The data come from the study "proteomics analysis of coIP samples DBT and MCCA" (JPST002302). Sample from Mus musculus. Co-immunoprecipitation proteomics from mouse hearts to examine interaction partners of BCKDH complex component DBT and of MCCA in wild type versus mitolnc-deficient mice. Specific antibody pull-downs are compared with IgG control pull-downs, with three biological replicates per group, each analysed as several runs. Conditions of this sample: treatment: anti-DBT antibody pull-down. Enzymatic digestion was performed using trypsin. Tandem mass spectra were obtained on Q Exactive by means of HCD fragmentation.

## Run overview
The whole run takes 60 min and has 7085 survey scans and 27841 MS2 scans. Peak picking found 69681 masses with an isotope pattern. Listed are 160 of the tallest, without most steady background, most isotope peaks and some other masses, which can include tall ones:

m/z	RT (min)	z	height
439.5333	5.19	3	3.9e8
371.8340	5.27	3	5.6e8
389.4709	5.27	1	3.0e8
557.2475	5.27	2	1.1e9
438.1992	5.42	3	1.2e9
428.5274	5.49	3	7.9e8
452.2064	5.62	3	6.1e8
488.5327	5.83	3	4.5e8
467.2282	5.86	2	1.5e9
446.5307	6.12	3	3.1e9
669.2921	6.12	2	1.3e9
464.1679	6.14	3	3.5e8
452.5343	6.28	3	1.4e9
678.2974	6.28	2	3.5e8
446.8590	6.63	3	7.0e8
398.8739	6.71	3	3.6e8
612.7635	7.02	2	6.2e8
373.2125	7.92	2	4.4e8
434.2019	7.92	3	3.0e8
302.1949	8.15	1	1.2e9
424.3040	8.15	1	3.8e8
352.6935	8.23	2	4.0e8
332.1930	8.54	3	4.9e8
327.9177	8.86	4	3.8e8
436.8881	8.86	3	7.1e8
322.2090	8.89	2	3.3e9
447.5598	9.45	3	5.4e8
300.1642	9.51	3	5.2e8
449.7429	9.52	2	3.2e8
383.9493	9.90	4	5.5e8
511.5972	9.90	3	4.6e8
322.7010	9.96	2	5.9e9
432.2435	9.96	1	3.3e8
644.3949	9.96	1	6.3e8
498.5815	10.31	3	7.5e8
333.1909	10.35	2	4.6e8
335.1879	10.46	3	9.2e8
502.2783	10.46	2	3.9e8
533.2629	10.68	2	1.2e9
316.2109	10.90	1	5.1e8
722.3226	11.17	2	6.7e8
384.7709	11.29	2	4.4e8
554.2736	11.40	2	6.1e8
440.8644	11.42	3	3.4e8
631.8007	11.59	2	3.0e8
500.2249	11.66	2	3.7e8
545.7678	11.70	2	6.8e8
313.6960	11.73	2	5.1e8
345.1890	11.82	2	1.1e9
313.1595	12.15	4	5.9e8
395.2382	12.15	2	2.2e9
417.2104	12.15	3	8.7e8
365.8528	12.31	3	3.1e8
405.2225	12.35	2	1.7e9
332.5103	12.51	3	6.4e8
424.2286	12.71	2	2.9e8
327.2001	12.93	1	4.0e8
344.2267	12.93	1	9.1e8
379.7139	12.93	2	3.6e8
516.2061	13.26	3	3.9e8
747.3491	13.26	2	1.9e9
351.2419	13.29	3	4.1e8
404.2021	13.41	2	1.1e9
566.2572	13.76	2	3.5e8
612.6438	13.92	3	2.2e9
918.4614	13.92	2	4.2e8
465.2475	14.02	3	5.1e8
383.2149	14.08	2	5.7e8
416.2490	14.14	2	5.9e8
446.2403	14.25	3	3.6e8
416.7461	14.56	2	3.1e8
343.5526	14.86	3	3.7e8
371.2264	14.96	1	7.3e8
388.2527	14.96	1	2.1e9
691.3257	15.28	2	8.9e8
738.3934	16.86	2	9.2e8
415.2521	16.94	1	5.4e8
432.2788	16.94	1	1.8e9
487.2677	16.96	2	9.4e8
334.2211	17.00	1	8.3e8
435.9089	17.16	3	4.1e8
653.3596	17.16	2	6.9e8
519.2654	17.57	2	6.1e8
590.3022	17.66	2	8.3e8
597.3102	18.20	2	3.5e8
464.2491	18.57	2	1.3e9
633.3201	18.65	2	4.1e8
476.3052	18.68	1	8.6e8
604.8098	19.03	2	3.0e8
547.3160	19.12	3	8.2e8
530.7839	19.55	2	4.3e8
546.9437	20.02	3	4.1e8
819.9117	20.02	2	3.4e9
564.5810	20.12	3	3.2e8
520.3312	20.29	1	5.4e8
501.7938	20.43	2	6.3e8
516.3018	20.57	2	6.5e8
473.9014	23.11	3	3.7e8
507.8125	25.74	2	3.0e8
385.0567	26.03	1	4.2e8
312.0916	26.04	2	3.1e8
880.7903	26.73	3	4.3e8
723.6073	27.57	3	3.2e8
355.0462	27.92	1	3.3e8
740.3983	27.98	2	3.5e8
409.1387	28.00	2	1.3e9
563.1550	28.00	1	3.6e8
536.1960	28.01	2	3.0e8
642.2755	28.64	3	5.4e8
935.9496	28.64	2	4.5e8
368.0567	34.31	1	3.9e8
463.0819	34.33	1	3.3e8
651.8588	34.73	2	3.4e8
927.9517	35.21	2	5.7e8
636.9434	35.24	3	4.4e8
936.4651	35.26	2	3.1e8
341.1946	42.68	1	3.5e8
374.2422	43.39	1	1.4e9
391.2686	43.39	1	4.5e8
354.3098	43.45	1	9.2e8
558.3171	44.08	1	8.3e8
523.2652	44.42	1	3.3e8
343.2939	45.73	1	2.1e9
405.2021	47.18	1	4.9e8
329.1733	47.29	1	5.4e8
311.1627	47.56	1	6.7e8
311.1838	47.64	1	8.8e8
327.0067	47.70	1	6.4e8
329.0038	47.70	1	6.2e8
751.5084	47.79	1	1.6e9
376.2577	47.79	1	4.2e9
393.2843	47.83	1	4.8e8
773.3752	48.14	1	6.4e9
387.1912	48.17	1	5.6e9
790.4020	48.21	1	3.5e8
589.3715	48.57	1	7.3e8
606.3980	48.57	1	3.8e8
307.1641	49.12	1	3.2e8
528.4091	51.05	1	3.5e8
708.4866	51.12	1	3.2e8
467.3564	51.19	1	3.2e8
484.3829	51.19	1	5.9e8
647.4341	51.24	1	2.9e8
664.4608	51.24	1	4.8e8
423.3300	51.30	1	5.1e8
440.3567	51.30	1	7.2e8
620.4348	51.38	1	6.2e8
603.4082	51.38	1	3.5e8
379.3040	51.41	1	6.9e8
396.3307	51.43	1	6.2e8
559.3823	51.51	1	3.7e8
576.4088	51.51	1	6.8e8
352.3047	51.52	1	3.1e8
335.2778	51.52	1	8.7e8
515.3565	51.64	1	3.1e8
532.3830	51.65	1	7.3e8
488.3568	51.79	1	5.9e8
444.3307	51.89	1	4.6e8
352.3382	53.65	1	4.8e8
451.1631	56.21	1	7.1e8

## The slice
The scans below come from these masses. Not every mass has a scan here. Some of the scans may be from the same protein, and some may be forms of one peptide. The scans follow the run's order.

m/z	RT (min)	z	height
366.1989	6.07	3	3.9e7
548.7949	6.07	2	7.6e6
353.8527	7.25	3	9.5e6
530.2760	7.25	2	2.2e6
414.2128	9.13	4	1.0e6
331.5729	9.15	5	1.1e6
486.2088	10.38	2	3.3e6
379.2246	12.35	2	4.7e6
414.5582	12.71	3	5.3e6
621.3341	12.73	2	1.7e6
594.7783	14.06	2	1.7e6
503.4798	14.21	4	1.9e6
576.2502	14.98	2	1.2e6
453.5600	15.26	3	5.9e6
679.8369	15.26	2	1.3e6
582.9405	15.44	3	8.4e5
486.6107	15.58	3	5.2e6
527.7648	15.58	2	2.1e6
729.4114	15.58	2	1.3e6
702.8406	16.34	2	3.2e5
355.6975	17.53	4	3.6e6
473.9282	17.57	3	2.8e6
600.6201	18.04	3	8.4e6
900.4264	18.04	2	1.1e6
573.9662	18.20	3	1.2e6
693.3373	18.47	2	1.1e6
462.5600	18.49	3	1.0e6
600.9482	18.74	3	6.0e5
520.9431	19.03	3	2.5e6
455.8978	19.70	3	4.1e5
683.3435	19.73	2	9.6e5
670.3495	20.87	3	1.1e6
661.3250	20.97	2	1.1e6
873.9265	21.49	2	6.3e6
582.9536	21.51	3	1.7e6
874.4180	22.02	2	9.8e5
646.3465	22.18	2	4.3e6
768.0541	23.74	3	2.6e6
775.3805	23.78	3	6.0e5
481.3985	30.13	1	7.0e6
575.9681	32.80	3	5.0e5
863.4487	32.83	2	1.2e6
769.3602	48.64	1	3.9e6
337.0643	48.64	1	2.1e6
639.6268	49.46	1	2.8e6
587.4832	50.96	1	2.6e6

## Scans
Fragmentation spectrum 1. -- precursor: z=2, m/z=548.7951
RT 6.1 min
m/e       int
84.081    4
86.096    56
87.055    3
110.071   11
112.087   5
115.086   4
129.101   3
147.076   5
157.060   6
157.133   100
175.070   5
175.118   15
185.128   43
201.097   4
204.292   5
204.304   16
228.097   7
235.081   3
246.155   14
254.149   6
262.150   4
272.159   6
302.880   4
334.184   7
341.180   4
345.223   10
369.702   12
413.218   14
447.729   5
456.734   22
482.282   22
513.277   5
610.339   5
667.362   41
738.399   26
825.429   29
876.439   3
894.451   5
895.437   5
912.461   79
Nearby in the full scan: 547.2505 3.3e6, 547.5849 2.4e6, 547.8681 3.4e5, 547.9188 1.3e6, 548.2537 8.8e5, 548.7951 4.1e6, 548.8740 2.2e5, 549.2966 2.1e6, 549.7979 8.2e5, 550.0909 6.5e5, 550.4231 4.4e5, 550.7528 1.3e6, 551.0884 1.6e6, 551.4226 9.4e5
Shortlist:
  ALSSAGQHVAR, very strong
From: Basement membrane-specific heparan sulfate proteoglycan core protein (Hspg2, E9PZ16)
Assigned peaks: 175.118 -> y1, 246.155 -> y2, 345.223 -> y3, 482.282 -> y4, 610.339 -> y5, 667.362 -> y6, 334.184 -> y6^2, 738.399 -> y7, 369.702 -> y7^2, 825.429 -> y8, 413.218 -> y8^2, 912.461 -> y9, 456.734 -> y9^2, 513.277 -> y10^2, 185.128 -> b2, 272.159 -> b3, 894.451 -> y9-H2O, 895.437 -> y9-NH3, 447.729 -> y9-H2O^2, 254.149 -> b3-H2O, 341.180 -> b4-H2O, 157.133 -> a2, 147.076 -> internal-SS-CO, 157.060 -> internal-SS-H2O, 175.070 -> internal-SS, 86.096 -> immonium L/I, 110.071 -> immonium H, 112.087 -> immonium R-NH3

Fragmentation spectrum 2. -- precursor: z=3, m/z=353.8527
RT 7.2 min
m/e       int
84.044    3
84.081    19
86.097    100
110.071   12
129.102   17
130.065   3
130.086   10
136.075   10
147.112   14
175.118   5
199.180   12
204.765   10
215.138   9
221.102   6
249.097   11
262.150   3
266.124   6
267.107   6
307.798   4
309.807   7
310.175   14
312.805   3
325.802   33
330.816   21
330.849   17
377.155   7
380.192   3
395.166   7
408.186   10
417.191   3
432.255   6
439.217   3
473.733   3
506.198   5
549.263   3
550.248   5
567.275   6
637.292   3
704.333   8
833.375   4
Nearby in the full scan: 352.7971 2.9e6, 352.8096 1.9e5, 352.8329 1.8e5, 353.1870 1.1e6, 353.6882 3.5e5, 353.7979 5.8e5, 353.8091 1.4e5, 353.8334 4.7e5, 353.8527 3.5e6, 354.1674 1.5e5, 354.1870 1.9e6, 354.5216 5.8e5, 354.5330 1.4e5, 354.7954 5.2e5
Shortlist:
  LIEHQEYK, very strong
From: Titin (Ttn, A2ASS6)
Assigned peaks: 147.112 -> y1, 310.175 -> y2, 439.217 -> y3, 567.275 -> y4, 704.333 -> y5, 833.375 -> y6, 417.191 -> y6^2, 473.733 -> y7^2, 129.102 -> y1-H2O, 130.086 -> y1-NH3, 549.263 -> y4-H2O, 550.248 -> y4-NH3, 408.186 -> y6-H2O^2, 199.180 -> a2, 249.097 -> internal-EH-H2O, 266.124 -> internal-HQ, 267.107 -> internal-EH, 377.155 -> internal-EHQ-H2O, 380.192 -> internal-IEH, 395.166 -> internal-EHQ, 84.044 -> immonium E-H2O, 84.081 -> immonium K-NH3, 86.097 -> immonium L/I, 110.071 -> immonium H, 136.075 -> immonium Y

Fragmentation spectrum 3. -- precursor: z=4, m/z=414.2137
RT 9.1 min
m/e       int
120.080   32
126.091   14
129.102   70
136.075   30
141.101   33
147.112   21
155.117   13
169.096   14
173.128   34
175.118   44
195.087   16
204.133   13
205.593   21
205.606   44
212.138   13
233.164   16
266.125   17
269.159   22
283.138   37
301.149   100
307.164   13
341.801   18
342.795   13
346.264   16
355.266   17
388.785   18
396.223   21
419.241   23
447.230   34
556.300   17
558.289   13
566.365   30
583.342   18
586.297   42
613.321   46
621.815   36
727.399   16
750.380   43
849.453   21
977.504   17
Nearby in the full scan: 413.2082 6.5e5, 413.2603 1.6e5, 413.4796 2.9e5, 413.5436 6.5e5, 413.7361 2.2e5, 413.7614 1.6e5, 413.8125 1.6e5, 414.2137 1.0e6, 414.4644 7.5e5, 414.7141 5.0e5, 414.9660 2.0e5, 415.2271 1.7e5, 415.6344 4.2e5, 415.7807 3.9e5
Shortlist:
  GGSLPAGHQVHGHMLR, very strong
From: Basement membrane-specific heparan sulfate proteoglycan core protein (Hspg2, E9PZ16)
Assigned peaks: 175.118 -> y1, 419.241 -> y3, 556.300 -> y4, 613.321 -> y5, 307.164 -> y5^2, 750.380 -> y6, 849.453 -> y7, 977.504 -> y8, 586.297 -> y10^2, 621.815 -> y11^2, 447.230 -> y12^3, 266.125 -> internal-AGH

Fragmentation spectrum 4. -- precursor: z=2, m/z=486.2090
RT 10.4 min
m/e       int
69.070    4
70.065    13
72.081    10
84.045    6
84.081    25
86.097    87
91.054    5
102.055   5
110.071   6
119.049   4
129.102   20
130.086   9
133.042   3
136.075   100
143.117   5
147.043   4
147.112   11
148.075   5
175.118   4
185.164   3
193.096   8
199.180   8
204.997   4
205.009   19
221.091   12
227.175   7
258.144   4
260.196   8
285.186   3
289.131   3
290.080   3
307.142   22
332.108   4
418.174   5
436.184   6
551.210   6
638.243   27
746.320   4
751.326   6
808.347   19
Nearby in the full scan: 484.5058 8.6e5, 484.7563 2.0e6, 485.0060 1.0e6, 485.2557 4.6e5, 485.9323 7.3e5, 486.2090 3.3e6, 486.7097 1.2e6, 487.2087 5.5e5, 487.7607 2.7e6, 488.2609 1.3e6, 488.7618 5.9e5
Shortlist:
  YGISDEC[+57.0215]K, very strong
From: Titin (Ttn, A2ASS6)
Assigned peaks: 147.112 -> y1, 307.142 -> y2, 436.184 -> y3, 551.210 -> y4, 638.243 -> y5, 751.326 -> y6, 808.347 -> y7, 221.091 -> b2, 129.102 -> y1-H2O, 130.086 -> y1-NH3, 289.131 -> y2-H2O, 418.174 -> y3-H2O, 193.096 -> a2, 258.144 -> internal-GIS, 290.080 -> internal-EC[+57.0215], 332.108 -> internal-SDE, 84.045 -> immonium E-H2O, 84.081 -> immonium K-NH3, 86.097 -> immonium L/I, 102.055 -> immonium E, 133.042 -> immonium C(cam), 136.075 -> immonium Y

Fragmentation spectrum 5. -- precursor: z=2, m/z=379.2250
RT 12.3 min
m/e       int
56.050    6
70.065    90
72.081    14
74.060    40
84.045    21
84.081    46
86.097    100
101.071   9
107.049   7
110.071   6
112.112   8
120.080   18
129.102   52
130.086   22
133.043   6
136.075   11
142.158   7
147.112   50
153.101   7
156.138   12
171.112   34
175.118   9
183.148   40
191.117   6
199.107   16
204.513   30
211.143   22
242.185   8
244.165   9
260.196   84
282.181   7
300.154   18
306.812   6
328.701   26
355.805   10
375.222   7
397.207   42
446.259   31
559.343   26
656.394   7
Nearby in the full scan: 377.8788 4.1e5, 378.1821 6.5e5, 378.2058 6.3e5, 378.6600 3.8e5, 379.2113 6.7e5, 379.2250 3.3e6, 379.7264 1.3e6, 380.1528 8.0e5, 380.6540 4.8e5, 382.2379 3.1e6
Shortlist:
  TPIADLK, very strong
From: Titin (Ttn, A2ASS6)
Assigned peaks: 147.112 -> y1, 260.196 -> y2, 375.222 -> y3, 446.259 -> y4, 559.343 -> y5, 656.394 -> y6, 328.701 -> y6^2, 199.107 -> b2, 129.102 -> y1-H2O, 130.086 -> y1-NH3, 242.185 -> y2-H2O, 74.060 -> a1, 171.112 -> a2, 183.148 -> internal-PI-CO, 211.143 -> internal-PI, 282.181 -> internal-PIA, 300.154 -> internal-IAD, 397.207 -> internal-PIAD, 70.065 -> immonium P, 84.081 -> immonium K-NH3, 86.097 -> immonium L/I

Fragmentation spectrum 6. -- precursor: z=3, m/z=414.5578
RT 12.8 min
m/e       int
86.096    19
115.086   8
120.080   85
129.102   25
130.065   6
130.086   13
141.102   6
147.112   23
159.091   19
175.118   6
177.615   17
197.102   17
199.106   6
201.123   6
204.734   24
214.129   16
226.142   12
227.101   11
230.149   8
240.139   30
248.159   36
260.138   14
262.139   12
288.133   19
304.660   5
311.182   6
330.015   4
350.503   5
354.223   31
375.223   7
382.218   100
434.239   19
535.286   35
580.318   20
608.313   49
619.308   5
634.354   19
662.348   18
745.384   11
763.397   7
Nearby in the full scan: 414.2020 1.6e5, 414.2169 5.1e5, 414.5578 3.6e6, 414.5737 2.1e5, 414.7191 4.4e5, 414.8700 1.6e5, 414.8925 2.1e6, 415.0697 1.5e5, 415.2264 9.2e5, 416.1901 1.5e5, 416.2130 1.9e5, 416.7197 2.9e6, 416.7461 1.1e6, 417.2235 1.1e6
Shortlist:
  GRPAPEVTWTK, very strong
From: Titin (Ttn, A2ASS6)
Assigned peaks: 147.112 -> y1, 248.159 -> y2, 434.239 -> y3, 535.286 -> y4, 634.354 -> y5, 763.397 -> y6, 214.129 -> b2, 311.182 -> b3, 382.218 -> b4, 240.139 -> b5^2, 608.313 -> b6, 304.660 -> b6^2, 129.102 -> y1-H2O, 130.086 -> y1-NH3, 230.149 -> y2-H2O, 745.384 -> y6-H2O, 197.102 -> b2-NH3, 354.223 -> a4, 580.318 -> a6, 199.106 -> internal-PE-CO, 201.123 -> internal-VT, 227.101 -> internal-PE, 260.138 -> internal-TW-CO, 288.133 -> internal-TW, 159.091 -> immonium W

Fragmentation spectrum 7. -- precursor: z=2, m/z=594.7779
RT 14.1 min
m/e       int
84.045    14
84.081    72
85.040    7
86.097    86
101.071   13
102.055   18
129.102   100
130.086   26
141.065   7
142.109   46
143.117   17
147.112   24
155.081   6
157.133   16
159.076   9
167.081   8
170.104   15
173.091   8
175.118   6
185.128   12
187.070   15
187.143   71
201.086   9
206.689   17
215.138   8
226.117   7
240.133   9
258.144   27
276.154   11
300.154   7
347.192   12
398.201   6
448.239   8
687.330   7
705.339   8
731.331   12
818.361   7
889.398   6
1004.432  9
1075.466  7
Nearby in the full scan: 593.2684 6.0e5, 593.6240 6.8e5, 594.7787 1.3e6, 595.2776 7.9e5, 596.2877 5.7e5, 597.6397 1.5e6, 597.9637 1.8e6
Shortlist:
  IADASPDEGWK, very strong
From: Titin (Ttn, A2ASS6)
Assigned peaks: 147.112 -> y1, 731.331 -> y6, 818.361 -> y7, 889.398 -> y8, 1004.432 -> y9, 1075.466 -> y10, 185.128 -> b2, 300.154 -> b3, 129.102 -> y1-H2O, 130.086 -> y1-NH3, 157.133 -> a2, 84.045 -> immonium E-H2O, 84.081 -> immonium K-NH3, 86.097 -> immonium L/I, 102.055 -> immonium E

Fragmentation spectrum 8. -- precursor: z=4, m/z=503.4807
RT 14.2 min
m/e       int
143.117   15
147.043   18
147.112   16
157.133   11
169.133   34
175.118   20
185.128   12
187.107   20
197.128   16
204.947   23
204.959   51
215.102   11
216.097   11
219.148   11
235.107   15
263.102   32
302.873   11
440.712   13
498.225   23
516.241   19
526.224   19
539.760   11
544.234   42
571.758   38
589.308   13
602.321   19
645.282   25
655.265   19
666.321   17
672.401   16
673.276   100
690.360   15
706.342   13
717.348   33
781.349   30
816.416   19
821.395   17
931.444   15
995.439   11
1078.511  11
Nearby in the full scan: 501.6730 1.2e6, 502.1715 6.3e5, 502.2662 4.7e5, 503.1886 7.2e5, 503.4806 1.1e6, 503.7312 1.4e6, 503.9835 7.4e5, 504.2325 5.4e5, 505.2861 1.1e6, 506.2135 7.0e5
Shortlist:
  EREEEPVFDVDSEM[+15.9949]RK, very strong
From: Titin (Ttn, A2ASS6)
Assigned peaks: 147.112 -> y1, 666.321 -> y5, 781.349 -> y6, 440.712 -> y7^2, 995.439 -> y8, 498.225 -> y8^2, 571.758 -> y9^2, 544.234 -> b4, 673.276 -> b5, 602.321 -> y5-CH4SO, 717.348 -> y6-CH4SO, 816.416 -> y7-CH4SO, 931.444 -> y8-CH4SO, 1078.511 -> y9-CH4SO, 539.760 -> y9-CH4SO^2, 526.224 -> b4-H2O, 655.265 -> b5-H2O, 516.241 -> a4, 645.282 -> a5

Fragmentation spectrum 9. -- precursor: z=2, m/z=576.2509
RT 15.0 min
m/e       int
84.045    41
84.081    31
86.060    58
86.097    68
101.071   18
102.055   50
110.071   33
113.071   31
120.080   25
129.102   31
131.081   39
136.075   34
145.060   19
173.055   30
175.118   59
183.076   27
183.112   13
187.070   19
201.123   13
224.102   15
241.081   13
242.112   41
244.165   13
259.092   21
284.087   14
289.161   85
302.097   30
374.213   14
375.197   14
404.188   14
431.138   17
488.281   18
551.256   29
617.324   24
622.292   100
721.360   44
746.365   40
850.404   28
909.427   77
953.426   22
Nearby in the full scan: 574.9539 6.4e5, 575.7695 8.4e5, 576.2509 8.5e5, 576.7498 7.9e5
Shortlist:
  N[+0.9840]GEEVAFDNR, very strong
From: Titin (Ttn, A2ASS6)
Assigned peaks: 175.118 -> y1, 289.161 -> y2, 404.188 -> y3, 551.256 -> y4, 622.292 -> y5, 721.360 -> y6, 850.404 -> y7, 173.055 -> b2, 302.097 -> b3, 431.138 -> b4, 284.087 -> b3-H2O, 145.060 -> a2, 84.045 -> immonium E-H2O, 102.055 -> immonium E, 120.080 -> immonium F

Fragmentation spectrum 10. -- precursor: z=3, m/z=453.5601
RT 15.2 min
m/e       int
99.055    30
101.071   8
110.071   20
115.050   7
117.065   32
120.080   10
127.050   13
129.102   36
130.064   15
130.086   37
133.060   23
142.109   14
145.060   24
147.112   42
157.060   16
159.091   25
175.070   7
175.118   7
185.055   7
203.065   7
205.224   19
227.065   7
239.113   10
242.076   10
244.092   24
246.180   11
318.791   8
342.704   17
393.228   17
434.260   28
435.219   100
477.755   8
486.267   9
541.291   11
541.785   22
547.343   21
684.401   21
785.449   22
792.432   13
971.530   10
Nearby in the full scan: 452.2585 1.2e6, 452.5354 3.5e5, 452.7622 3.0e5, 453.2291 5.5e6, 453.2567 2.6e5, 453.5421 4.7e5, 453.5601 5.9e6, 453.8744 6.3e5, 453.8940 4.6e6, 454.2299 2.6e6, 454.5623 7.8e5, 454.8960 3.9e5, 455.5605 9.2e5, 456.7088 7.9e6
Shortlist:
  GSDQWTHISTVK, very strong
From: Titin (Ttn, A2ASS6)
Assigned peaks: 147.112 -> y1, 246.180 -> y2, 434.260 -> y4, 547.343 -> y5, 684.401 -> y6, 342.704 -> y6^2, 785.449 -> y7, 393.228 -> y7^2, 971.530 -> y8, 486.267 -> y8^2, 145.060 -> b2, 129.102 -> y1-H2O, 130.086 -> y1-NH3, 477.755 -> y8-NH3^2, 541.291 -> y9-H2O^2, 541.785 -> y9-NH3^2, 127.050 -> b2-H2O, 242.076 -> b3-H2O, 117.065 -> a2, 175.070 -> internal-SD-CO, 185.055 -> internal-SD-H2O, 203.065 -> internal-SD, 239.113 -> internal-TH, 244.092 -> internal-DQ, 101.071 -> immonium Q, 110.071 -> immonium H, 159.091 -> immonium W

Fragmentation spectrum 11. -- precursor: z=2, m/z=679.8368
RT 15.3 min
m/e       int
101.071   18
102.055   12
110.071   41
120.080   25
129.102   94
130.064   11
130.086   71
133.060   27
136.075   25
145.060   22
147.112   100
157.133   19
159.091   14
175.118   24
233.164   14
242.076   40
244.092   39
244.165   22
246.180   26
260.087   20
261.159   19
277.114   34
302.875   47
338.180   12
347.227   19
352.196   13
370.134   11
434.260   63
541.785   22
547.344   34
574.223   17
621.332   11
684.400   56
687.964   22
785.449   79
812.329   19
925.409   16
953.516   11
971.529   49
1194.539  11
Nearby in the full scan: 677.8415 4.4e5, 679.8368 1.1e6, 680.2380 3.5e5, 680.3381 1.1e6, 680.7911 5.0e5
Same neutral mass as scan 10, in a different charge state and at about the same time. The peaks in common include scan 10's b2, y1, y2, y4, y5, y6, y7 and y8.
Shortlist:
  GSDQWTHISTVK, very strong
From: Titin (Ttn, A2ASS6)
Assigned peaks: 147.112 -> y1, 246.180 -> y2, 347.227 -> y3, 434.260 -> y4, 547.344 -> y5, 684.400 -> y6, 785.449 -> y7, 971.529 -> y8, 145.060 -> b2, 260.087 -> b3, 574.223 -> b5, 812.329 -> b7, 925.409 -> b8, 129.102 -> y1-H2O, 130.086 -> y1-NH3, 953.516 -> y8-H2O, 541.785 -> y9-NH3^2, 242.076 -> b3-H2O, 370.134 -> b4-H2O, 1194.539 -> b11-H2O, 244.092 -> internal-DQ, 338.180 -> internal-HIS, 352.196 -> internal-THI, 101.071 -> immonium Q, 110.071 -> immonium H, 159.091 -> immonium W

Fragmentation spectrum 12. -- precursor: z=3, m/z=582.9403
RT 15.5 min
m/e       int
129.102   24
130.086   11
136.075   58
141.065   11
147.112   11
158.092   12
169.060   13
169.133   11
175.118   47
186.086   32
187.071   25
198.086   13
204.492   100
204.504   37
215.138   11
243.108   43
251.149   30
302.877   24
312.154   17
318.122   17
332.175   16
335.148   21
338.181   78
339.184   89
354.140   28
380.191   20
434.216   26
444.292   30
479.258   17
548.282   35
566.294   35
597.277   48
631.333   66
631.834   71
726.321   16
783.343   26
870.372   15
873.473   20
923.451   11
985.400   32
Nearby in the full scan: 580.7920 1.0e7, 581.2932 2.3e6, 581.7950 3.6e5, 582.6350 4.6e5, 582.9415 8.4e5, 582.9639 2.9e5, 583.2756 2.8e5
Shortlist:
  LHQ[+0.9840]VSPVDSGEYVC[+57.0215]R, very strong
From: Basement membrane-specific heparan sulfate proteoglycan core protein (Hspg2, E9PZ16)
Assigned peaks: 175.118 -> y1, 335.148 -> y2, 434.216 -> y3, 597.277 -> y4, 726.321 -> y5, 783.343 -> y6, 870.372 -> y7, 985.400 -> y8, 251.149 -> b2, 380.191 -> b3, 479.258 -> b4, 566.294 -> b5, 332.175 -> b6^2, 158.092 -> y1-NH3, 318.122 -> y2-NH3, 548.282 -> b5-H2O, 312.154 -> internal-PVD, 136.075 -> immonium Y

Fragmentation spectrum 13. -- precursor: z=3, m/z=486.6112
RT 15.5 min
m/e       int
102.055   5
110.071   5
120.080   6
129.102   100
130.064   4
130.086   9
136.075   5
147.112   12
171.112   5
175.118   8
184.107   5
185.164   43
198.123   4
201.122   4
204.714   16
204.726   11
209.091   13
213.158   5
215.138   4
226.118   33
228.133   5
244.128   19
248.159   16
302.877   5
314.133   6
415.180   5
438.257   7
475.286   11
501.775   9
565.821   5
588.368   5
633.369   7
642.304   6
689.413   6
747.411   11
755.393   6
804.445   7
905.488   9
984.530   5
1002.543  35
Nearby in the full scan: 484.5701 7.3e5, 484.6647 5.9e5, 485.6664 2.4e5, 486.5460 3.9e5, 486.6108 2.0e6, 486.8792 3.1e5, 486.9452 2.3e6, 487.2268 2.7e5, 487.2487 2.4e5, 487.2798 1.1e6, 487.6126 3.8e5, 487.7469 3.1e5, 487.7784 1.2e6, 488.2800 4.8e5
Shortlist:
  VIDKPTDTLNITK, very strong
From: Titin (Ttn, A2ASS6)
Assigned peaks: 147.112 -> y1, 248.159 -> y2, 475.286 -> y4, 588.368 -> y5, 689.413 -> y6, 804.445 -> y7, 905.488 -> y8, 1002.543 -> y9, 501.775 -> y9^2, 565.821 -> y10^2, 213.158 -> b2, 129.102 -> y1-H2O, 130.086 -> y1-NH3, 984.530 -> y9-H2O, 185.164 -> a2, 314.133 -> internal-PTD, 415.180 -> internal-PTDT, 642.304 -> internal-PTDTLN

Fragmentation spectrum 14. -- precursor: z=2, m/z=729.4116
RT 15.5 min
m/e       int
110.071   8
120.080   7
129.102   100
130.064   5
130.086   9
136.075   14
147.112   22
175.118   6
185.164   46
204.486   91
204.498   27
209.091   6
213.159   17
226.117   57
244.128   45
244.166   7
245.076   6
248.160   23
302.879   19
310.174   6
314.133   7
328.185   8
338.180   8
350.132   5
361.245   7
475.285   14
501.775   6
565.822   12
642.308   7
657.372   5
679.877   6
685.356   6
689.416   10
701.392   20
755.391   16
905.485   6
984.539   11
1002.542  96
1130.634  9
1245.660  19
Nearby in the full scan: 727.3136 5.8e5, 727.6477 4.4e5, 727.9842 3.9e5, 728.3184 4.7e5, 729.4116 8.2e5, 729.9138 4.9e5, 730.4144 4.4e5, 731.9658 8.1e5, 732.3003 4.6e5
Same neutral mass as scan 13, at another charge and at about the same time. Recurring here: scan 13's y1, y2, y4, y6, y8, y9, y9^2 and y10^2.
Shortlist:
  VIDKPTDTLNITK, very strong
From: Titin (Ttn, A2ASS6)
Assigned peaks: 147.112 -> y1, 248.160 -> y2, 361.245 -> y3, 475.285 -> y4, 689.416 -> y6, 905.485 -> y8, 1002.542 -> y9, 501.775 -> y9^2, 1130.634 -> y10, 565.822 -> y10^2, 1245.660 -> y11, 679.877 -> y12^2, 213.159 -> b2, 328.185 -> b3, 129.102 -> y1-H2O, 130.086 -> y1-NH3, 984.539 -> y9-H2O, 310.174 -> b3-H2O, 185.164 -> a2, 244.128 -> internal-DK, 314.133 -> internal-PTD, 642.308 -> internal-PTDTLN

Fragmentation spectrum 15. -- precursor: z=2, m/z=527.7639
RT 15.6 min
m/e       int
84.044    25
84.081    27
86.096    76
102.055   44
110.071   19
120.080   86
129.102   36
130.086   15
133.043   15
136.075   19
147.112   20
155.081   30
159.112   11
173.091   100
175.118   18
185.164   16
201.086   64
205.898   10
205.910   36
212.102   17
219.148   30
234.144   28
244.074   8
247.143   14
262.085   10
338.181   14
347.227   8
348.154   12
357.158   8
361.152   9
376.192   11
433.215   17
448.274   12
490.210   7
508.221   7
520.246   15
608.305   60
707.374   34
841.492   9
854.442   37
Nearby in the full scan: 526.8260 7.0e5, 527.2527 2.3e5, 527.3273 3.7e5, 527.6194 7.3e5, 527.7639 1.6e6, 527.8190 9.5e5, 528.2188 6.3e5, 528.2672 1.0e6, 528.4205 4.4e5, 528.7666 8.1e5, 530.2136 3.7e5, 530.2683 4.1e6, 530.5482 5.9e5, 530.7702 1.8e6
Shortlist:
  AEFVC[+57.0215]TISK, very strong
From: Titin (Ttn, A2ASS6)
Assigned peaks: 147.112 -> y1, 234.144 -> y2, 347.227 -> y3, 448.274 -> y4, 608.305 -> y5, 707.374 -> y6, 854.442 -> y7, 201.086 -> b2, 348.154 -> b3, 129.102 -> y1-H2O, 130.086 -> y1-NH3, 173.091 -> a2, 219.148 -> internal-FV-CO, 244.074 -> internal-C[+57.0215]T-H2O, 247.143 -> internal-FV, 262.085 -> internal-C[+57.0215]T, 361.152 -> internal-VC[+57.0215]T, 508.221 -> internal-FVC[+57.0215]T, 84.044 -> immonium E-H2O, 84.081 -> immonium K-NH3, 86.096 -> immonium L/I, 102.055 -> immonium E, 120.080 -> immonium F, 133.043 -> immonium C(cam)

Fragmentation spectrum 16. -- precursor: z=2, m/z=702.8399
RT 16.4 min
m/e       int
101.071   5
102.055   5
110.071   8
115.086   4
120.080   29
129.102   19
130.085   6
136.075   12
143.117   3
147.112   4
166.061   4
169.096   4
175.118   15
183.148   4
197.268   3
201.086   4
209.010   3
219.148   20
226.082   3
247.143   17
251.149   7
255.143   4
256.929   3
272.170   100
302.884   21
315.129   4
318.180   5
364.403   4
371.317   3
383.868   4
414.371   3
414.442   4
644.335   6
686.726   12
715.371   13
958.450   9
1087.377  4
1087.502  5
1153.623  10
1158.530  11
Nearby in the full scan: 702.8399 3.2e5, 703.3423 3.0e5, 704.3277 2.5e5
Shortlist:
  VFAENQ[+0.9840]AGLSDPR, weak
  VFAEN[+0.9840]QAGLSDPR, weak
Same sequence; the site is what is uncertain.
From: Titin (Ttn, A2ASS6)
Assigned peaks (top candidate): 175.118 -> y1, 272.170 -> y2, 644.335 -> y6, 715.371 -> y7, 958.450 -> y9, 1087.502 -> y10, 1158.530 -> y11, 247.143 -> b2, 318.180 -> b3, 255.143 -> y2-NH3, 219.148 -> a2, 201.086 -> internal-AE, 315.129 -> internal-AEN, 102.055 -> immonium E, 120.080 -> immonium F

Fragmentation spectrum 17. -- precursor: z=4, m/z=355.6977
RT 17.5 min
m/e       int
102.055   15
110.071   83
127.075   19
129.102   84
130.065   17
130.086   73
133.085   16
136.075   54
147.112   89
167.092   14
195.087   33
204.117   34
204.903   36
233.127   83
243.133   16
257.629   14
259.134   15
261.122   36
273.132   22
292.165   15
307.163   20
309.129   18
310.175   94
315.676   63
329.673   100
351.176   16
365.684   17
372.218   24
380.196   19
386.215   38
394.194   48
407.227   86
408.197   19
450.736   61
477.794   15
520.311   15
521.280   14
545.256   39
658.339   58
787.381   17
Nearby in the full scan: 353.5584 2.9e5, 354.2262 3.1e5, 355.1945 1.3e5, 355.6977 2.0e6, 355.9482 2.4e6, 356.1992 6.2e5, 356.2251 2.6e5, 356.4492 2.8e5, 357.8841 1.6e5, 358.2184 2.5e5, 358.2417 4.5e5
Shortlist:
  IGHNVHLELPYK, very strong
From: Titin (Ttn, A2ASS6)
Assigned peaks: 147.112 -> y1, 310.175 -> y2, 407.227 -> y3, 204.117 -> y3^2, 520.311 -> y4, 521.280 -> b5, 658.339 -> b6, 329.673 -> b6^2, 386.215 -> b7^2, 450.736 -> b8^2, 129.102 -> y1-H2O, 130.086 -> y1-NH3, 292.165 -> y2-H2O, 167.092 -> internal-GH-CO, 195.087 -> internal-GH, 233.127 -> internal-PY-CO, 243.133 -> internal-LE, 261.122 -> internal-PY, 309.129 -> internal-GHN, 351.176 -> internal-HNV, 408.197 -> internal-GHNV, 102.055 -> immonium E, 110.071 -> immonium H, 136.075 -> immonium Y

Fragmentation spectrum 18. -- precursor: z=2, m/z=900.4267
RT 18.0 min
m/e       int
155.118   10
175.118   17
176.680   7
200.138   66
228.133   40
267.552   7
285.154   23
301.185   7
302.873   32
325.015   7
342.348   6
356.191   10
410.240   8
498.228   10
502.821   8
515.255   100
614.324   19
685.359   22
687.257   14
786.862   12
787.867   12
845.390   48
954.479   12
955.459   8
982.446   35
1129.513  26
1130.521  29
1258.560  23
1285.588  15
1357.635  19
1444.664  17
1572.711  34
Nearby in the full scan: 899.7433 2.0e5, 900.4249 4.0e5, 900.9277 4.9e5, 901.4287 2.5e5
Shortlist:
  NIGASVEFHC[+57.0215]AVPNER, very strong
From: Basement membrane-specific heparan sulfate proteoglycan core protein (Hspg2, E9PZ16)
Assigned peaks: 175.118 -> y1, 515.255 -> y4, 614.324 -> y5, 685.359 -> y6, 845.390 -> y7, 982.446 -> y8, 1129.513 -> y9, 1258.560 -> y10, 1357.635 -> y11, 1444.664 -> y12, 1572.711 -> y14, 786.862 -> y14^2, 228.133 -> b2, 285.154 -> b3, 356.191 -> b4, 955.459 -> b9, 1285.588 -> b12, 498.228 -> y4-NH3, 200.138 -> a2, 1130.521 -> y9 M+1

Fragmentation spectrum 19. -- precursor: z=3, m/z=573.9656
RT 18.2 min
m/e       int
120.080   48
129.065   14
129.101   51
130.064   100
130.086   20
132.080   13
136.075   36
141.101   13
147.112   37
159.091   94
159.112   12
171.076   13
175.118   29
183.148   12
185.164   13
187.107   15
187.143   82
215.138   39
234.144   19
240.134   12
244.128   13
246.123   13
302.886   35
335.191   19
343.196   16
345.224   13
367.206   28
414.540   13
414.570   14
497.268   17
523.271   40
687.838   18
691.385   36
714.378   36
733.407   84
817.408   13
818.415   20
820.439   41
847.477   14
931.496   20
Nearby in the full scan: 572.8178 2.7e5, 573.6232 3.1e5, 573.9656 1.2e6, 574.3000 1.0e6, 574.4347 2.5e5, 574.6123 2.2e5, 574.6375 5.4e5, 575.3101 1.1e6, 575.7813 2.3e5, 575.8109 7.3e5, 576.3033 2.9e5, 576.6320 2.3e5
Shortlist:
  KDVATAQWSPLSTTSK, very strong
From: Titin (Ttn, A2ASS6)
Assigned peaks: 147.112 -> y1, 234.144 -> y2, 335.191 -> y3, 523.271 -> y5, 733.407 -> y7, 367.206 -> y7^2, 820.439 -> y8, 244.128 -> b2, 343.196 -> b3, 714.378 -> b7, 129.101 -> y1-H2O, 130.086 -> y1-NH3, 497.268 -> b5-H2O, 159.091 -> immonium W

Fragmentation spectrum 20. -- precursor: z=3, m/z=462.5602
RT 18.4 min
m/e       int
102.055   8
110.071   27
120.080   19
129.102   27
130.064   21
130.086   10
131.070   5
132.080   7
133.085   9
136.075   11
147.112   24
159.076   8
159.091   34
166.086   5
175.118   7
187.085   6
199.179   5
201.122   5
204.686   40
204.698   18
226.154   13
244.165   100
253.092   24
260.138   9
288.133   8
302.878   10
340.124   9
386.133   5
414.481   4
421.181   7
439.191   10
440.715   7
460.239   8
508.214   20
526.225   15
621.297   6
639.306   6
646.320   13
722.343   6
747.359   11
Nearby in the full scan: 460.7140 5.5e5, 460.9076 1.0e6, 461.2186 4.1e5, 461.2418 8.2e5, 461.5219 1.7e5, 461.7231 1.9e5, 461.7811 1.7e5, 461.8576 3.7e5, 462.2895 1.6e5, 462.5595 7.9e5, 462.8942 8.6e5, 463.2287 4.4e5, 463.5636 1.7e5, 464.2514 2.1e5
Shortlist:
  HDSVSLTWTDPK, very strong
From: Titin (Ttn, A2ASS6)
Assigned peaks: 147.112 -> y1, 244.165 -> y2, 460.239 -> y4, 646.320 -> y5, 747.359 -> y6, 253.092 -> b2, 340.124 -> b3, 439.191 -> b4, 526.225 -> b5, 639.306 -> b6, 129.102 -> y1-H2O, 130.086 -> y1-NH3, 226.154 -> y2-H2O, 421.181 -> b4-H2O, 508.214 -> b5-H2O, 621.297 -> b6-H2O, 722.343 -> b7-H2O, 201.122 -> internal-SL, 260.138 -> internal-TW-CO, 288.133 -> internal-TW, 110.071 -> immonium H, 159.091 -> immonium W

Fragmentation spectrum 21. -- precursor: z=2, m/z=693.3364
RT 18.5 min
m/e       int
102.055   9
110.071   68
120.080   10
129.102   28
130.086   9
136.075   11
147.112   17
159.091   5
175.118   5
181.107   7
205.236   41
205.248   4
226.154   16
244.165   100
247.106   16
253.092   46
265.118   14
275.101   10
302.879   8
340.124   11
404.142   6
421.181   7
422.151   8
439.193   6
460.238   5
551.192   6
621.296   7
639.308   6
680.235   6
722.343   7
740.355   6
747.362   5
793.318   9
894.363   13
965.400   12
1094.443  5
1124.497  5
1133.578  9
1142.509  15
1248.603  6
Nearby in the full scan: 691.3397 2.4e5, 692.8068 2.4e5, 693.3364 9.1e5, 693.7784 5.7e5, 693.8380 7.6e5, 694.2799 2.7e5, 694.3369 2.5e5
The same neutral mass as scan 20, at another charge and at about the same time. Shared peaks include scan 20's b2, b3, b4, b6, y1, y2, y4 and y6.
Shortlist:
  HDSVSLTWTDPK, very strong
From: Titin (Ttn, A2ASS6)
Assigned peaks: 147.112 -> y1, 244.165 -> y2, 460.238 -> y4, 747.362 -> y6, 1133.578 -> y10, 1248.603 -> y11, 253.092 -> b2, 340.124 -> b3, 439.193 -> b4, 639.308 -> b6, 740.355 -> b7, 1142.509 -> b10, 129.102 -> y1-H2O, 130.086 -> y1-NH3, 226.154 -> y2-H2O, 421.181 -> b4-H2O, 621.296 -> b6-H2O, 722.343 -> b7-H2O, 1124.497 -> b10-H2O, 110.071 -> immonium H, 159.091 -> immonium W

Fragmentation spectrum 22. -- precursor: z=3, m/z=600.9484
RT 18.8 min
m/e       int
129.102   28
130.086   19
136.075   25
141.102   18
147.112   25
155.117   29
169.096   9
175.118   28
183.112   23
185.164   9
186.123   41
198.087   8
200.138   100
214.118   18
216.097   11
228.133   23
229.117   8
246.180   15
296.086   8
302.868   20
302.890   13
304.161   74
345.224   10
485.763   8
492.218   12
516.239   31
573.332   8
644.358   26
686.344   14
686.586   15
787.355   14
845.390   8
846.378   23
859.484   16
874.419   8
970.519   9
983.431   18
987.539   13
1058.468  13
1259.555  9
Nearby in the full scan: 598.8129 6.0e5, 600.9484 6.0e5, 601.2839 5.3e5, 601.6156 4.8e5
Relative to scan 18, the neutral mass is about 0.98 Da heavier. The peaks in common include that scan's b2 and y1. Moved by the same mass, divided by the ion's charge: scan 18's y4 to 516.239, y6 to 686.344, y7 to 846.378, y8 to 983.431, y14^2 to 787.355.
Shortlist:
  NIGASVEFHC[+57.0215]AVPN[+0.9840]ER, very strong
From: Basement membrane-specific heparan sulfate proteoglycan core protein (Hspg2, E9PZ16)
Assigned peaks: 175.118 -> y1, 304.161 -> y2, 516.239 -> y4, 686.344 -> y6, 846.378 -> y7, 983.431 -> y8, 492.218 -> y8^2, 787.355 -> y14^2, 228.133 -> b2, 200.138 -> a2, 198.087 -> internal-GAS-H2O, 216.097 -> internal-GAS, 229.117 -> internal-VE

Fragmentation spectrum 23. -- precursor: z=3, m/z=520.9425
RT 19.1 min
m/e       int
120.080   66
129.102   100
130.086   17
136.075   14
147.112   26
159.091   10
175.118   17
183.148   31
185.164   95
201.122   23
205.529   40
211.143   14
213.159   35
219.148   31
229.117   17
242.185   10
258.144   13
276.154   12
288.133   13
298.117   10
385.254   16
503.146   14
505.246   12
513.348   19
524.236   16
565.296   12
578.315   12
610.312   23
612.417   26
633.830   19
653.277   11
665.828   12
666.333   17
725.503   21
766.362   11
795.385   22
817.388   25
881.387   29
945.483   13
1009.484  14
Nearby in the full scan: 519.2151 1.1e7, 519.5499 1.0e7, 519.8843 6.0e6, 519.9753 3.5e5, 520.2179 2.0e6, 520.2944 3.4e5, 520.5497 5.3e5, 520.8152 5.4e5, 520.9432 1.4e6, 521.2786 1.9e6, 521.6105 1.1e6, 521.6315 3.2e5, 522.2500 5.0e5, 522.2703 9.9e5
Shortlist:
  IVEPLKDIETM[+15.9949]EK, very strong
From: Titin (Ttn, A2ASS6)
Assigned peaks: 147.112 -> y1, 276.154 -> y2, 524.236 -> y4, 653.277 -> y5, 766.362 -> y6, 881.387 -> y7, 1009.484 -> y8, 505.246 -> y8^2, 610.312 -> y10^2, 213.159 -> b2, 129.102 -> y1-H2O, 130.086 -> y1-NH3, 258.144 -> y2-H2O, 817.388 -> y7-CH4SO, 945.483 -> y8-CH4SO, 578.315 -> y10-CH4SO^2, 665.828 -> y11-H2O^2, 185.164 -> a2, 666.333 -> y11-H2O^2 M+1

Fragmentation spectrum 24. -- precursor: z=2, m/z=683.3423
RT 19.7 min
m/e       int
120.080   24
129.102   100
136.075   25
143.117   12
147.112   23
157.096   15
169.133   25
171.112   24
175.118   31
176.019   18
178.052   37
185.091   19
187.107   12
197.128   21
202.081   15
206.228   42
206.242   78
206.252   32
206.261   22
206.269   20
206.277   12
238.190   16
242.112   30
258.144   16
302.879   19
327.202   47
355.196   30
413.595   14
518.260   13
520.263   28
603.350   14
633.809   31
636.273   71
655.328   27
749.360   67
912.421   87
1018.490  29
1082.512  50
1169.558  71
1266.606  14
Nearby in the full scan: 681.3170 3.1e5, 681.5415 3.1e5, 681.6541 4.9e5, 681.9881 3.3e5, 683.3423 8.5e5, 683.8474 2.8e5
Shortlist:
  VPSGLYLGTC[+57.0215]E[+14.0157]R, strong
From: Basement membrane-specific heparan sulfate proteoglycan core protein (Hspg2, E9PZ16)
Assigned peaks: 175.118 -> y1, 636.273 -> y5, 749.360 -> y6, 912.421 -> y7, 1169.558 -> y10, 1266.606 -> y11, 633.809 -> y11^2, 197.128 -> b2, 169.133 -> a2, 242.112 -> internal-PSG, 258.144 -> internal-SGL, 355.196 -> internal-PSGL, 518.260 -> internal-PSGLY, 136.075 -> immonium Y

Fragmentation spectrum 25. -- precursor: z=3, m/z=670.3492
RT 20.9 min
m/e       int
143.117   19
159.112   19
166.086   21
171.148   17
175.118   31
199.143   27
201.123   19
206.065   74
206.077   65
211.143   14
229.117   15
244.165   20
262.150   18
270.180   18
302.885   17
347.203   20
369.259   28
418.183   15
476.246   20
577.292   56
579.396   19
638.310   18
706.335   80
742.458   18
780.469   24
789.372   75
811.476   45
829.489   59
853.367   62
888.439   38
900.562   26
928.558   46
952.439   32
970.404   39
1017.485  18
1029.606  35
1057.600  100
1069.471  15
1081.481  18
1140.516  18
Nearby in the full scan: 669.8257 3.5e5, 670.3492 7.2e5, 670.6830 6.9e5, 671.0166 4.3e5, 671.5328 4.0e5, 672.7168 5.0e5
Shortlist:
  LVRPLYSVEVM[+15.9949]ETETAR, very strong
From: Titin (Ttn, A2ASS6)
Assigned peaks: 175.118 -> y1, 347.203 -> y3, 476.246 -> y4, 577.292 -> y5, 706.335 -> y6, 853.367 -> y7, 952.439 -> y8, 1081.481 -> y9, 369.259 -> b3, 579.396 -> b5, 742.458 -> b6, 829.489 -> b7, 928.558 -> b8, 1057.600 -> b9, 789.372 -> y7-CH4SO, 418.183 -> y7-H2O^2, 888.439 -> y8-CH4SO, 1017.485 -> y9-CH4SO, 811.476 -> b7-H2O, 900.562 -> a8, 1029.606 -> a9, 201.123 -> internal-VE-CO, 211.143 -> internal-PL, 229.117 -> internal-VE

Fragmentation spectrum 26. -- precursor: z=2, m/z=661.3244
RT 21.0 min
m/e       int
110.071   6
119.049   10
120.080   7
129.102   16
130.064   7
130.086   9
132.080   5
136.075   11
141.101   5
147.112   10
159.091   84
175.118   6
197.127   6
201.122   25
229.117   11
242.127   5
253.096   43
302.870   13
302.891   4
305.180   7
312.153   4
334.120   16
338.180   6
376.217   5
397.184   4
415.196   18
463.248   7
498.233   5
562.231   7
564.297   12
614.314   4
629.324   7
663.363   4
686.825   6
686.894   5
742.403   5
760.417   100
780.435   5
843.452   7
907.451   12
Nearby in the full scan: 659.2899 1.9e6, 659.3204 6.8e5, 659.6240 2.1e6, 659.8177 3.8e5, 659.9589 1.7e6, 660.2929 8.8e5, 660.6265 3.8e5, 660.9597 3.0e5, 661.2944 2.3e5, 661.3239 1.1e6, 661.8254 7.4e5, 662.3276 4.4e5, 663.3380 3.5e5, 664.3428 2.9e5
Shortlist:
  DIWM[+15.9949]PVTSASAK, very strong
From: Titin (Ttn, A2ASS6)
Assigned peaks: 147.112 -> y1, 305.180 -> y3, 376.217 -> y4, 463.248 -> y5, 564.297 -> y6, 663.363 -> y7, 760.417 -> y8, 907.451 -> y9, 229.117 -> b2, 415.196 -> b3, 562.231 -> b4, 129.102 -> y1-H2O, 130.086 -> y1-NH3, 742.403 -> y8-H2O, 843.452 -> y9-CH4SO, 397.184 -> b3-H2O, 498.233 -> b4-CH4SO, 201.122 -> a2, 629.324 -> precursor-CH4SO^2, 197.127 -> internal-PV, 334.120 -> internal-WM[+15.9949], 159.091 -> immonium W

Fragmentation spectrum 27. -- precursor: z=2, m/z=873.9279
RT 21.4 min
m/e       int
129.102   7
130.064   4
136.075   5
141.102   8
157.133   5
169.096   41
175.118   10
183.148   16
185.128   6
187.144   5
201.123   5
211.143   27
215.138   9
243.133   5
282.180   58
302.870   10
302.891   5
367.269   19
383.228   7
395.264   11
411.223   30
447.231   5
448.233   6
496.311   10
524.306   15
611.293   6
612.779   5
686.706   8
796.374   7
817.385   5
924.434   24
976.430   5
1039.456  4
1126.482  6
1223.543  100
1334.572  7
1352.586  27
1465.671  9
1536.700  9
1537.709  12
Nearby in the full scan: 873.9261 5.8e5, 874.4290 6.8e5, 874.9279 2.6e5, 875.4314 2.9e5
Shortlist:
  LPAIEPSDQGQYLC[+57.0215]R, very strong
From: Basement membrane-specific heparan sulfate proteoglycan core protein (Hspg2, E9PZ16)
Assigned peaks: 175.118 -> y1, 448.233 -> y3, 611.293 -> y4, 796.374 -> y6, 924.434 -> y7, 1039.456 -> y8, 1126.482 -> y9, 1223.543 -> y10, 1352.586 -> y11, 1465.671 -> y12, 1536.700 -> y13, 817.385 -> y14^2, 211.143 -> b2, 282.180 -> b3, 395.264 -> b4, 524.306 -> b5, 1334.572 -> y11-H2O, 183.148 -> a2, 367.269 -> a4, 496.311 -> a5, 141.102 -> internal-PA-CO, 157.133 -> internal-AI-CO, 169.096 -> internal-PA, 185.128 -> internal-AI, 215.138 -> internal-IE-CO, 243.133 -> internal-IE, 411.223 -> internal-PAIE, 136.075 -> immonium Y, 1537.709 -> y13 M+1

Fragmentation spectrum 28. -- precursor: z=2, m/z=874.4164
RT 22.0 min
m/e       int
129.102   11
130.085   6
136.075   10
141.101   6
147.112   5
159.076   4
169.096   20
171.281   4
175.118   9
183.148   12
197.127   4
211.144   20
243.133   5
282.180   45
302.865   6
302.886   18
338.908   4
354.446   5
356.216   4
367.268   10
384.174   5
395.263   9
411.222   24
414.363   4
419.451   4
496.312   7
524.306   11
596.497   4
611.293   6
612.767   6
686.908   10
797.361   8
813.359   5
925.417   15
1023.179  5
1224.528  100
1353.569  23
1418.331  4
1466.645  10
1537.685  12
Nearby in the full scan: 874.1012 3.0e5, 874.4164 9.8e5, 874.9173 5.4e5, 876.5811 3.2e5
Against scan 27, this peptide measures about 0.98 Da heavier. The peaks in common include scan 27's b2, b3, b4, b5, y1 and y4. Moved by the same mass: scan 27's y6 to 797.361, y7 to 925.417, y10 to 1224.528, y11 to 1353.569, y12 to 1466.645.
Shortlist:
  LPAIEPSDQGQ[+0.9840]YLC[+57.0215]R, strong
From: Basement membrane-specific heparan sulfate proteoglycan core protein (Hspg2, E9PZ16)
Assigned peaks: 175.118 -> y1, 611.293 -> y4, 797.361 -> y6, 925.417 -> y7, 1224.528 -> y10, 612.767 -> y10^2, 1353.569 -> y11, 1466.645 -> y12, 1537.685 -> y13, 211.144 -> b2, 282.180 -> b3, 395.263 -> b4, 524.306 -> b5, 183.148 -> a2, 367.268 -> a4, 496.312 -> a5, 141.101 -> internal-PA-CO, 169.096 -> internal-PA, 243.133 -> internal-IE, 411.222 -> internal-PAIE, 136.075 -> immonium Y

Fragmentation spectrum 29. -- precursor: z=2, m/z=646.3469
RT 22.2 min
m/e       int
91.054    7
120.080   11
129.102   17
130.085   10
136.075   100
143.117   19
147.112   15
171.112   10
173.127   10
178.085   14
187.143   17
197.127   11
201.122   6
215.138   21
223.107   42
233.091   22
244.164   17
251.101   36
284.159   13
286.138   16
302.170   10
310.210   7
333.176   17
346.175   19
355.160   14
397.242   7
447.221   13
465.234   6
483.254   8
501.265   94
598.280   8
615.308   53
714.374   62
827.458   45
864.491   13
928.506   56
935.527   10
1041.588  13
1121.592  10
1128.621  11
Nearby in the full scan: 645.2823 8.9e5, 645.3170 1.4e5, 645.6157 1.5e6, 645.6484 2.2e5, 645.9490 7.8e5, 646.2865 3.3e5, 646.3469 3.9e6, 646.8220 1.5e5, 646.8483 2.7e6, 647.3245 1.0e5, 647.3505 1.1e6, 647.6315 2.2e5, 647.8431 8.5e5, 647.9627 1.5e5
Shortlist:
  YSLTLVNPAGEK, very strong
From: Titin (Ttn, A2ASS6)
Assigned peaks: 147.112 -> y1, 333.176 -> y3, 501.265 -> y5, 615.308 -> y6, 714.374 -> y7, 827.458 -> y8, 928.506 -> y9, 1041.588 -> y10, 1128.621 -> y11, 251.101 -> b2, 465.234 -> b4, 129.102 -> y1-H2O, 130.085 -> y1-NH3, 483.254 -> y5-H2O, 598.280 -> y6-NH3, 233.091 -> b2-H2O, 346.175 -> b3-H2O, 447.221 -> b4-H2O, 223.107 -> a2, 173.127 -> internal-SL-CO, 187.143 -> internal-LT-CO, 197.127 -> internal-LT-H2O, 201.122 -> internal-SL, 215.138 -> internal-LT, 284.159 -> internal-SLT-H2O, 302.170 -> internal-SLT, 355.160 -> internal-PAGE, 136.075 -> immonium Y

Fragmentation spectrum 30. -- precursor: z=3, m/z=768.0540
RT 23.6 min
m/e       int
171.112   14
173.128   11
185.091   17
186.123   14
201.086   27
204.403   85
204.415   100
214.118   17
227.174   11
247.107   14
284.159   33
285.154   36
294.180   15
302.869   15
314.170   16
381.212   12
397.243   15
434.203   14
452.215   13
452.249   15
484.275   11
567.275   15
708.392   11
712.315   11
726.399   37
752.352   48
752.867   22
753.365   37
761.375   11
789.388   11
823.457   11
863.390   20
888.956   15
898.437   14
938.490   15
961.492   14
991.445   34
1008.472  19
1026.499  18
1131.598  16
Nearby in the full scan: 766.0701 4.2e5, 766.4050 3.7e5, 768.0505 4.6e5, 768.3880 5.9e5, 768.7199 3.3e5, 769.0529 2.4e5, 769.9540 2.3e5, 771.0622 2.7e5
Shortlist:
  SPVISIEPPSSTVQQGQDASFK, very strong
From: Basement membrane-specific heparan sulfate proteoglycan core protein (Hspg2, E9PZ16)
Assigned peaks: 294.180 -> y2, 381.212 -> y3, 452.249 -> y4, 567.275 -> y5, 752.352 -> y7, 1008.472 -> y9, 185.091 -> b2, 284.159 -> b3, 397.243 -> b4, 484.275 -> b5, 726.399 -> b7, 823.457 -> b8, 863.390 -> y8-NH3, 991.445 -> y9-NH3, 708.392 -> b7-H2O

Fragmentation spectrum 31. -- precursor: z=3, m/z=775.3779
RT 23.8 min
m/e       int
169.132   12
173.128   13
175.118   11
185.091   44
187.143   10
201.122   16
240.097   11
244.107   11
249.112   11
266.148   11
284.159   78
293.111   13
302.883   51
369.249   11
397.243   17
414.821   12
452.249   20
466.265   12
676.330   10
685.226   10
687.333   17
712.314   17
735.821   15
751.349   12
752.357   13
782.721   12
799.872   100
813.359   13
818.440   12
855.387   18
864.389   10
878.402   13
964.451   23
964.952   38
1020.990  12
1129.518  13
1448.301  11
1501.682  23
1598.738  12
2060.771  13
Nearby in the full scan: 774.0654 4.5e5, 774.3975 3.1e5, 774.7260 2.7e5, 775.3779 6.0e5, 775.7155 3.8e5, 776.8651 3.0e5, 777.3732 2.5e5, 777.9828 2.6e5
Shortlist:
  SPVISIEPPSSTVQQGQDASFK with a sodium ion in place of a proton (+21.982 Da); the site is not settled, weak
From: Basement membrane-specific heparan sulfate proteoglycan core protein (Hspg2, E9PZ16), if the peptide is right
Assigned peaks: 452.249 -> y4, 1129.518 -> y10, 1501.682 -> y14, 751.349 -> y14^2, 1598.738 -> y15, 799.872 -> y15^2, 864.389 -> y16^2, 964.451 -> y18^2, 1020.990 -> y19^2, 185.091 -> b2, 284.159 -> b3, 397.243 -> b4, 855.387 -> y16-H2O^2, 266.148 -> b3-H2O, 466.265 -> b5-H2O, 369.249 -> a4, 173.128 -> internal-IS-CO, 201.122 -> internal-IS, 964.952 -> y18^2 M+1

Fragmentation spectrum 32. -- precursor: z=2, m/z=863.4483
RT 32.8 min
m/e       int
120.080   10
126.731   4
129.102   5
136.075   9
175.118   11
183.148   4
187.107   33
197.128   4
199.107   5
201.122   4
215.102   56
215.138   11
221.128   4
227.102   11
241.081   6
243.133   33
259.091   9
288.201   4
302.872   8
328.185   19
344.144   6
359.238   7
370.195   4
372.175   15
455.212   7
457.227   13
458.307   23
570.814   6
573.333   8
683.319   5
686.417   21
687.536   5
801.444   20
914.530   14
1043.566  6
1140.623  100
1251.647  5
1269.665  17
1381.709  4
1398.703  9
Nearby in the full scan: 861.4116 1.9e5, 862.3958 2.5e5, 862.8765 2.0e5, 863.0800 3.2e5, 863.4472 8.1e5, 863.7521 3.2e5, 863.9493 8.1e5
Shortlist:
  DVLEEPEIDLDVALR, very strong
From: Titin (Ttn, A2ASS6)
Assigned peaks: 175.118 -> y1, 288.201 -> y2, 359.238 -> y3, 458.307 -> y4, 573.333 -> y5, 686.417 -> y6, 801.444 -> y7, 914.530 -> y8, 1043.566 -> y9, 1140.623 -> y10, 570.814 -> y10^2, 1269.665 -> y11, 1398.703 -> y12, 215.102 -> b2, 328.185 -> b3, 457.227 -> b4, 683.319 -> b6, 1251.647 -> y11-H2O, 187.107 -> a2, 199.107 -> internal-EP-CO, 215.138 -> internal-LE-CO, 227.102 -> internal-EP, 241.081 -> internal-EE-H2O, 243.133 -> internal-LE, 259.091 -> internal-EE, 344.144 -> internal-DLD, 372.175 -> internal-LEE, 455.212 -> internal-PEID

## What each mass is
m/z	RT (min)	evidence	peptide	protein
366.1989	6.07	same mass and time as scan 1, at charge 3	ALSSAGQHVAR	Hspg2
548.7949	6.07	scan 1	ALSSAGQHVAR	Hspg2
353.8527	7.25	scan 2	LIEHQEYK	Ttn
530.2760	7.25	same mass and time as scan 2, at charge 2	LIEHQEYK	Ttn
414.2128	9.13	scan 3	GGSLPAGHQVHGHMLR	Hspg2
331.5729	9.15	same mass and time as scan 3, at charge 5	GGSLPAGHQVHGHMLR	Hspg2
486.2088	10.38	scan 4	YGISDEC[+57.0215]K	Ttn
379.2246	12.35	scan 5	TPIADLK	Ttn
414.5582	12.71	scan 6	GRPAPEVTWTK	Ttn
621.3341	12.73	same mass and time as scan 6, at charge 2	GRPAPEVTWTK	Ttn
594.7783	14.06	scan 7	IADASPDEGWK	Ttn
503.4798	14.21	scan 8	EREEEPVFDVDSEM[+15.9949]RK	Ttn
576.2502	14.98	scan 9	N[+0.9840]GEEVAFDNR	Ttn
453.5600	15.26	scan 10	GSDQWTHISTVK	Ttn
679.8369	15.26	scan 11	GSDQWTHISTVK	Ttn
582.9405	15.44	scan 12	LHQ[+0.9840]VSPVDSGEYVC[+57.0215]R	Hspg2
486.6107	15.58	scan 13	VIDKPTDTLNITK	Ttn
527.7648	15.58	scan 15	AEFVC[+57.0215]TISK	Ttn
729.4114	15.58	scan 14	VIDKPTDTLNITK	Ttn
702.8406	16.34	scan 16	VFAENQ[+0.9840]AGLSDPR (site uncertain)	Ttn
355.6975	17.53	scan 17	IGHNVHLELPYK	Ttn
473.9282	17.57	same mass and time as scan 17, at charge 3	IGHNVHLELPYK	Ttn
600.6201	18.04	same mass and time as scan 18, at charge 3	NIGASVEFHC[+57.0215]AVPNER	Hspg2
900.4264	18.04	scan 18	NIGASVEFHC[+57.0215]AVPNER	Hspg2
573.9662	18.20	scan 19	KDVATAQWSPLSTTSK	Ttn
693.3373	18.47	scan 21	HDSVSLTWTDPK	Ttn
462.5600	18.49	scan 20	HDSVSLTWTDPK	Ttn
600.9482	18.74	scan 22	NIGASVEFHC[+57.0215]AVPN[+0.9840]ER	Hspg2
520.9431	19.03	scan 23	IVEPLKDIETM[+15.9949]EK	Ttn
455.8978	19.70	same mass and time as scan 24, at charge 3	VPSGLYLGTC[+57.0215]E[+14.0157]R	Hspg2
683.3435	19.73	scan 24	VPSGLYLGTC[+57.0215]E[+14.0157]R	Hspg2
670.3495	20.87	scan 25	LVRPLYSVEVM[+15.9949]ETETAR	Ttn
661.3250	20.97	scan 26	DIWM[+15.9949]PVTSASAK	Ttn
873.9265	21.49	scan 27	LPAIEPSDQGQYLC[+57.0215]R	Hspg2
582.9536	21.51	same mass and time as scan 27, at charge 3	LPAIEPSDQGQYLC[+57.0215]R	Hspg2
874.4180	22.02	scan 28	LPAIEPSDQGQ[+0.9840]YLC[+57.0215]R	Hspg2
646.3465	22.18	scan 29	YSLTLVNPAGEK	Ttn
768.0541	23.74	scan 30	SPVISIEPPSSTVQQGQDASFK	Hspg2
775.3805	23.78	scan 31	SPVISIEPPSSTVQQGQDASFK plus a sodium ion in place of a proton (+21.982 Da), site not determined (only a guess)	Hspg2, if the peptide is right
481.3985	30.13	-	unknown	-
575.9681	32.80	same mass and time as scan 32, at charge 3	DVLEEPEIDLDVALR	Ttn
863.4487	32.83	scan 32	DVLEEPEIDLDVALR	Ttn
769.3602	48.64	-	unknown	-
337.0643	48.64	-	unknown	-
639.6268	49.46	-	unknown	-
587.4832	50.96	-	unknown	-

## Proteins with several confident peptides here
- Scans 1, 3, 12, 18, 22, 24, 27, 28 and 30: 7 peptides of Basement membrane-specific heparan sulfate proteoglycan core protein (Hspg2, E9PZ16). These scans cover residues 1147-1158, 1919-1944, 2394-2408, 2861-2876, 3018-3039 and 3408-3423 of its 4383 residues. Scan 31 may belong here too.
- Scans 2, 4, 5, 6, 7, 8, 9, 10, 11, 13, 14, 15, 16, 17, 19, 20, 21, 23, 25, 26, 29 and 32: 19 peptides of Titin (Ttn, A2ASS6). These scans cover residues 13898-13914, 14358-14366, 14525-14537, 14558-14567, 17227-17239, 17368-17375, 18746-18757, 19138-19153, 19544-19550, 20328-20338, 20465-20476, 21978-21989, 22591-22601, 22796-22807, 25774-25781, 27968-27983, 28236-28248, 29053-29067 and 29366-29377 of its 35213 residues.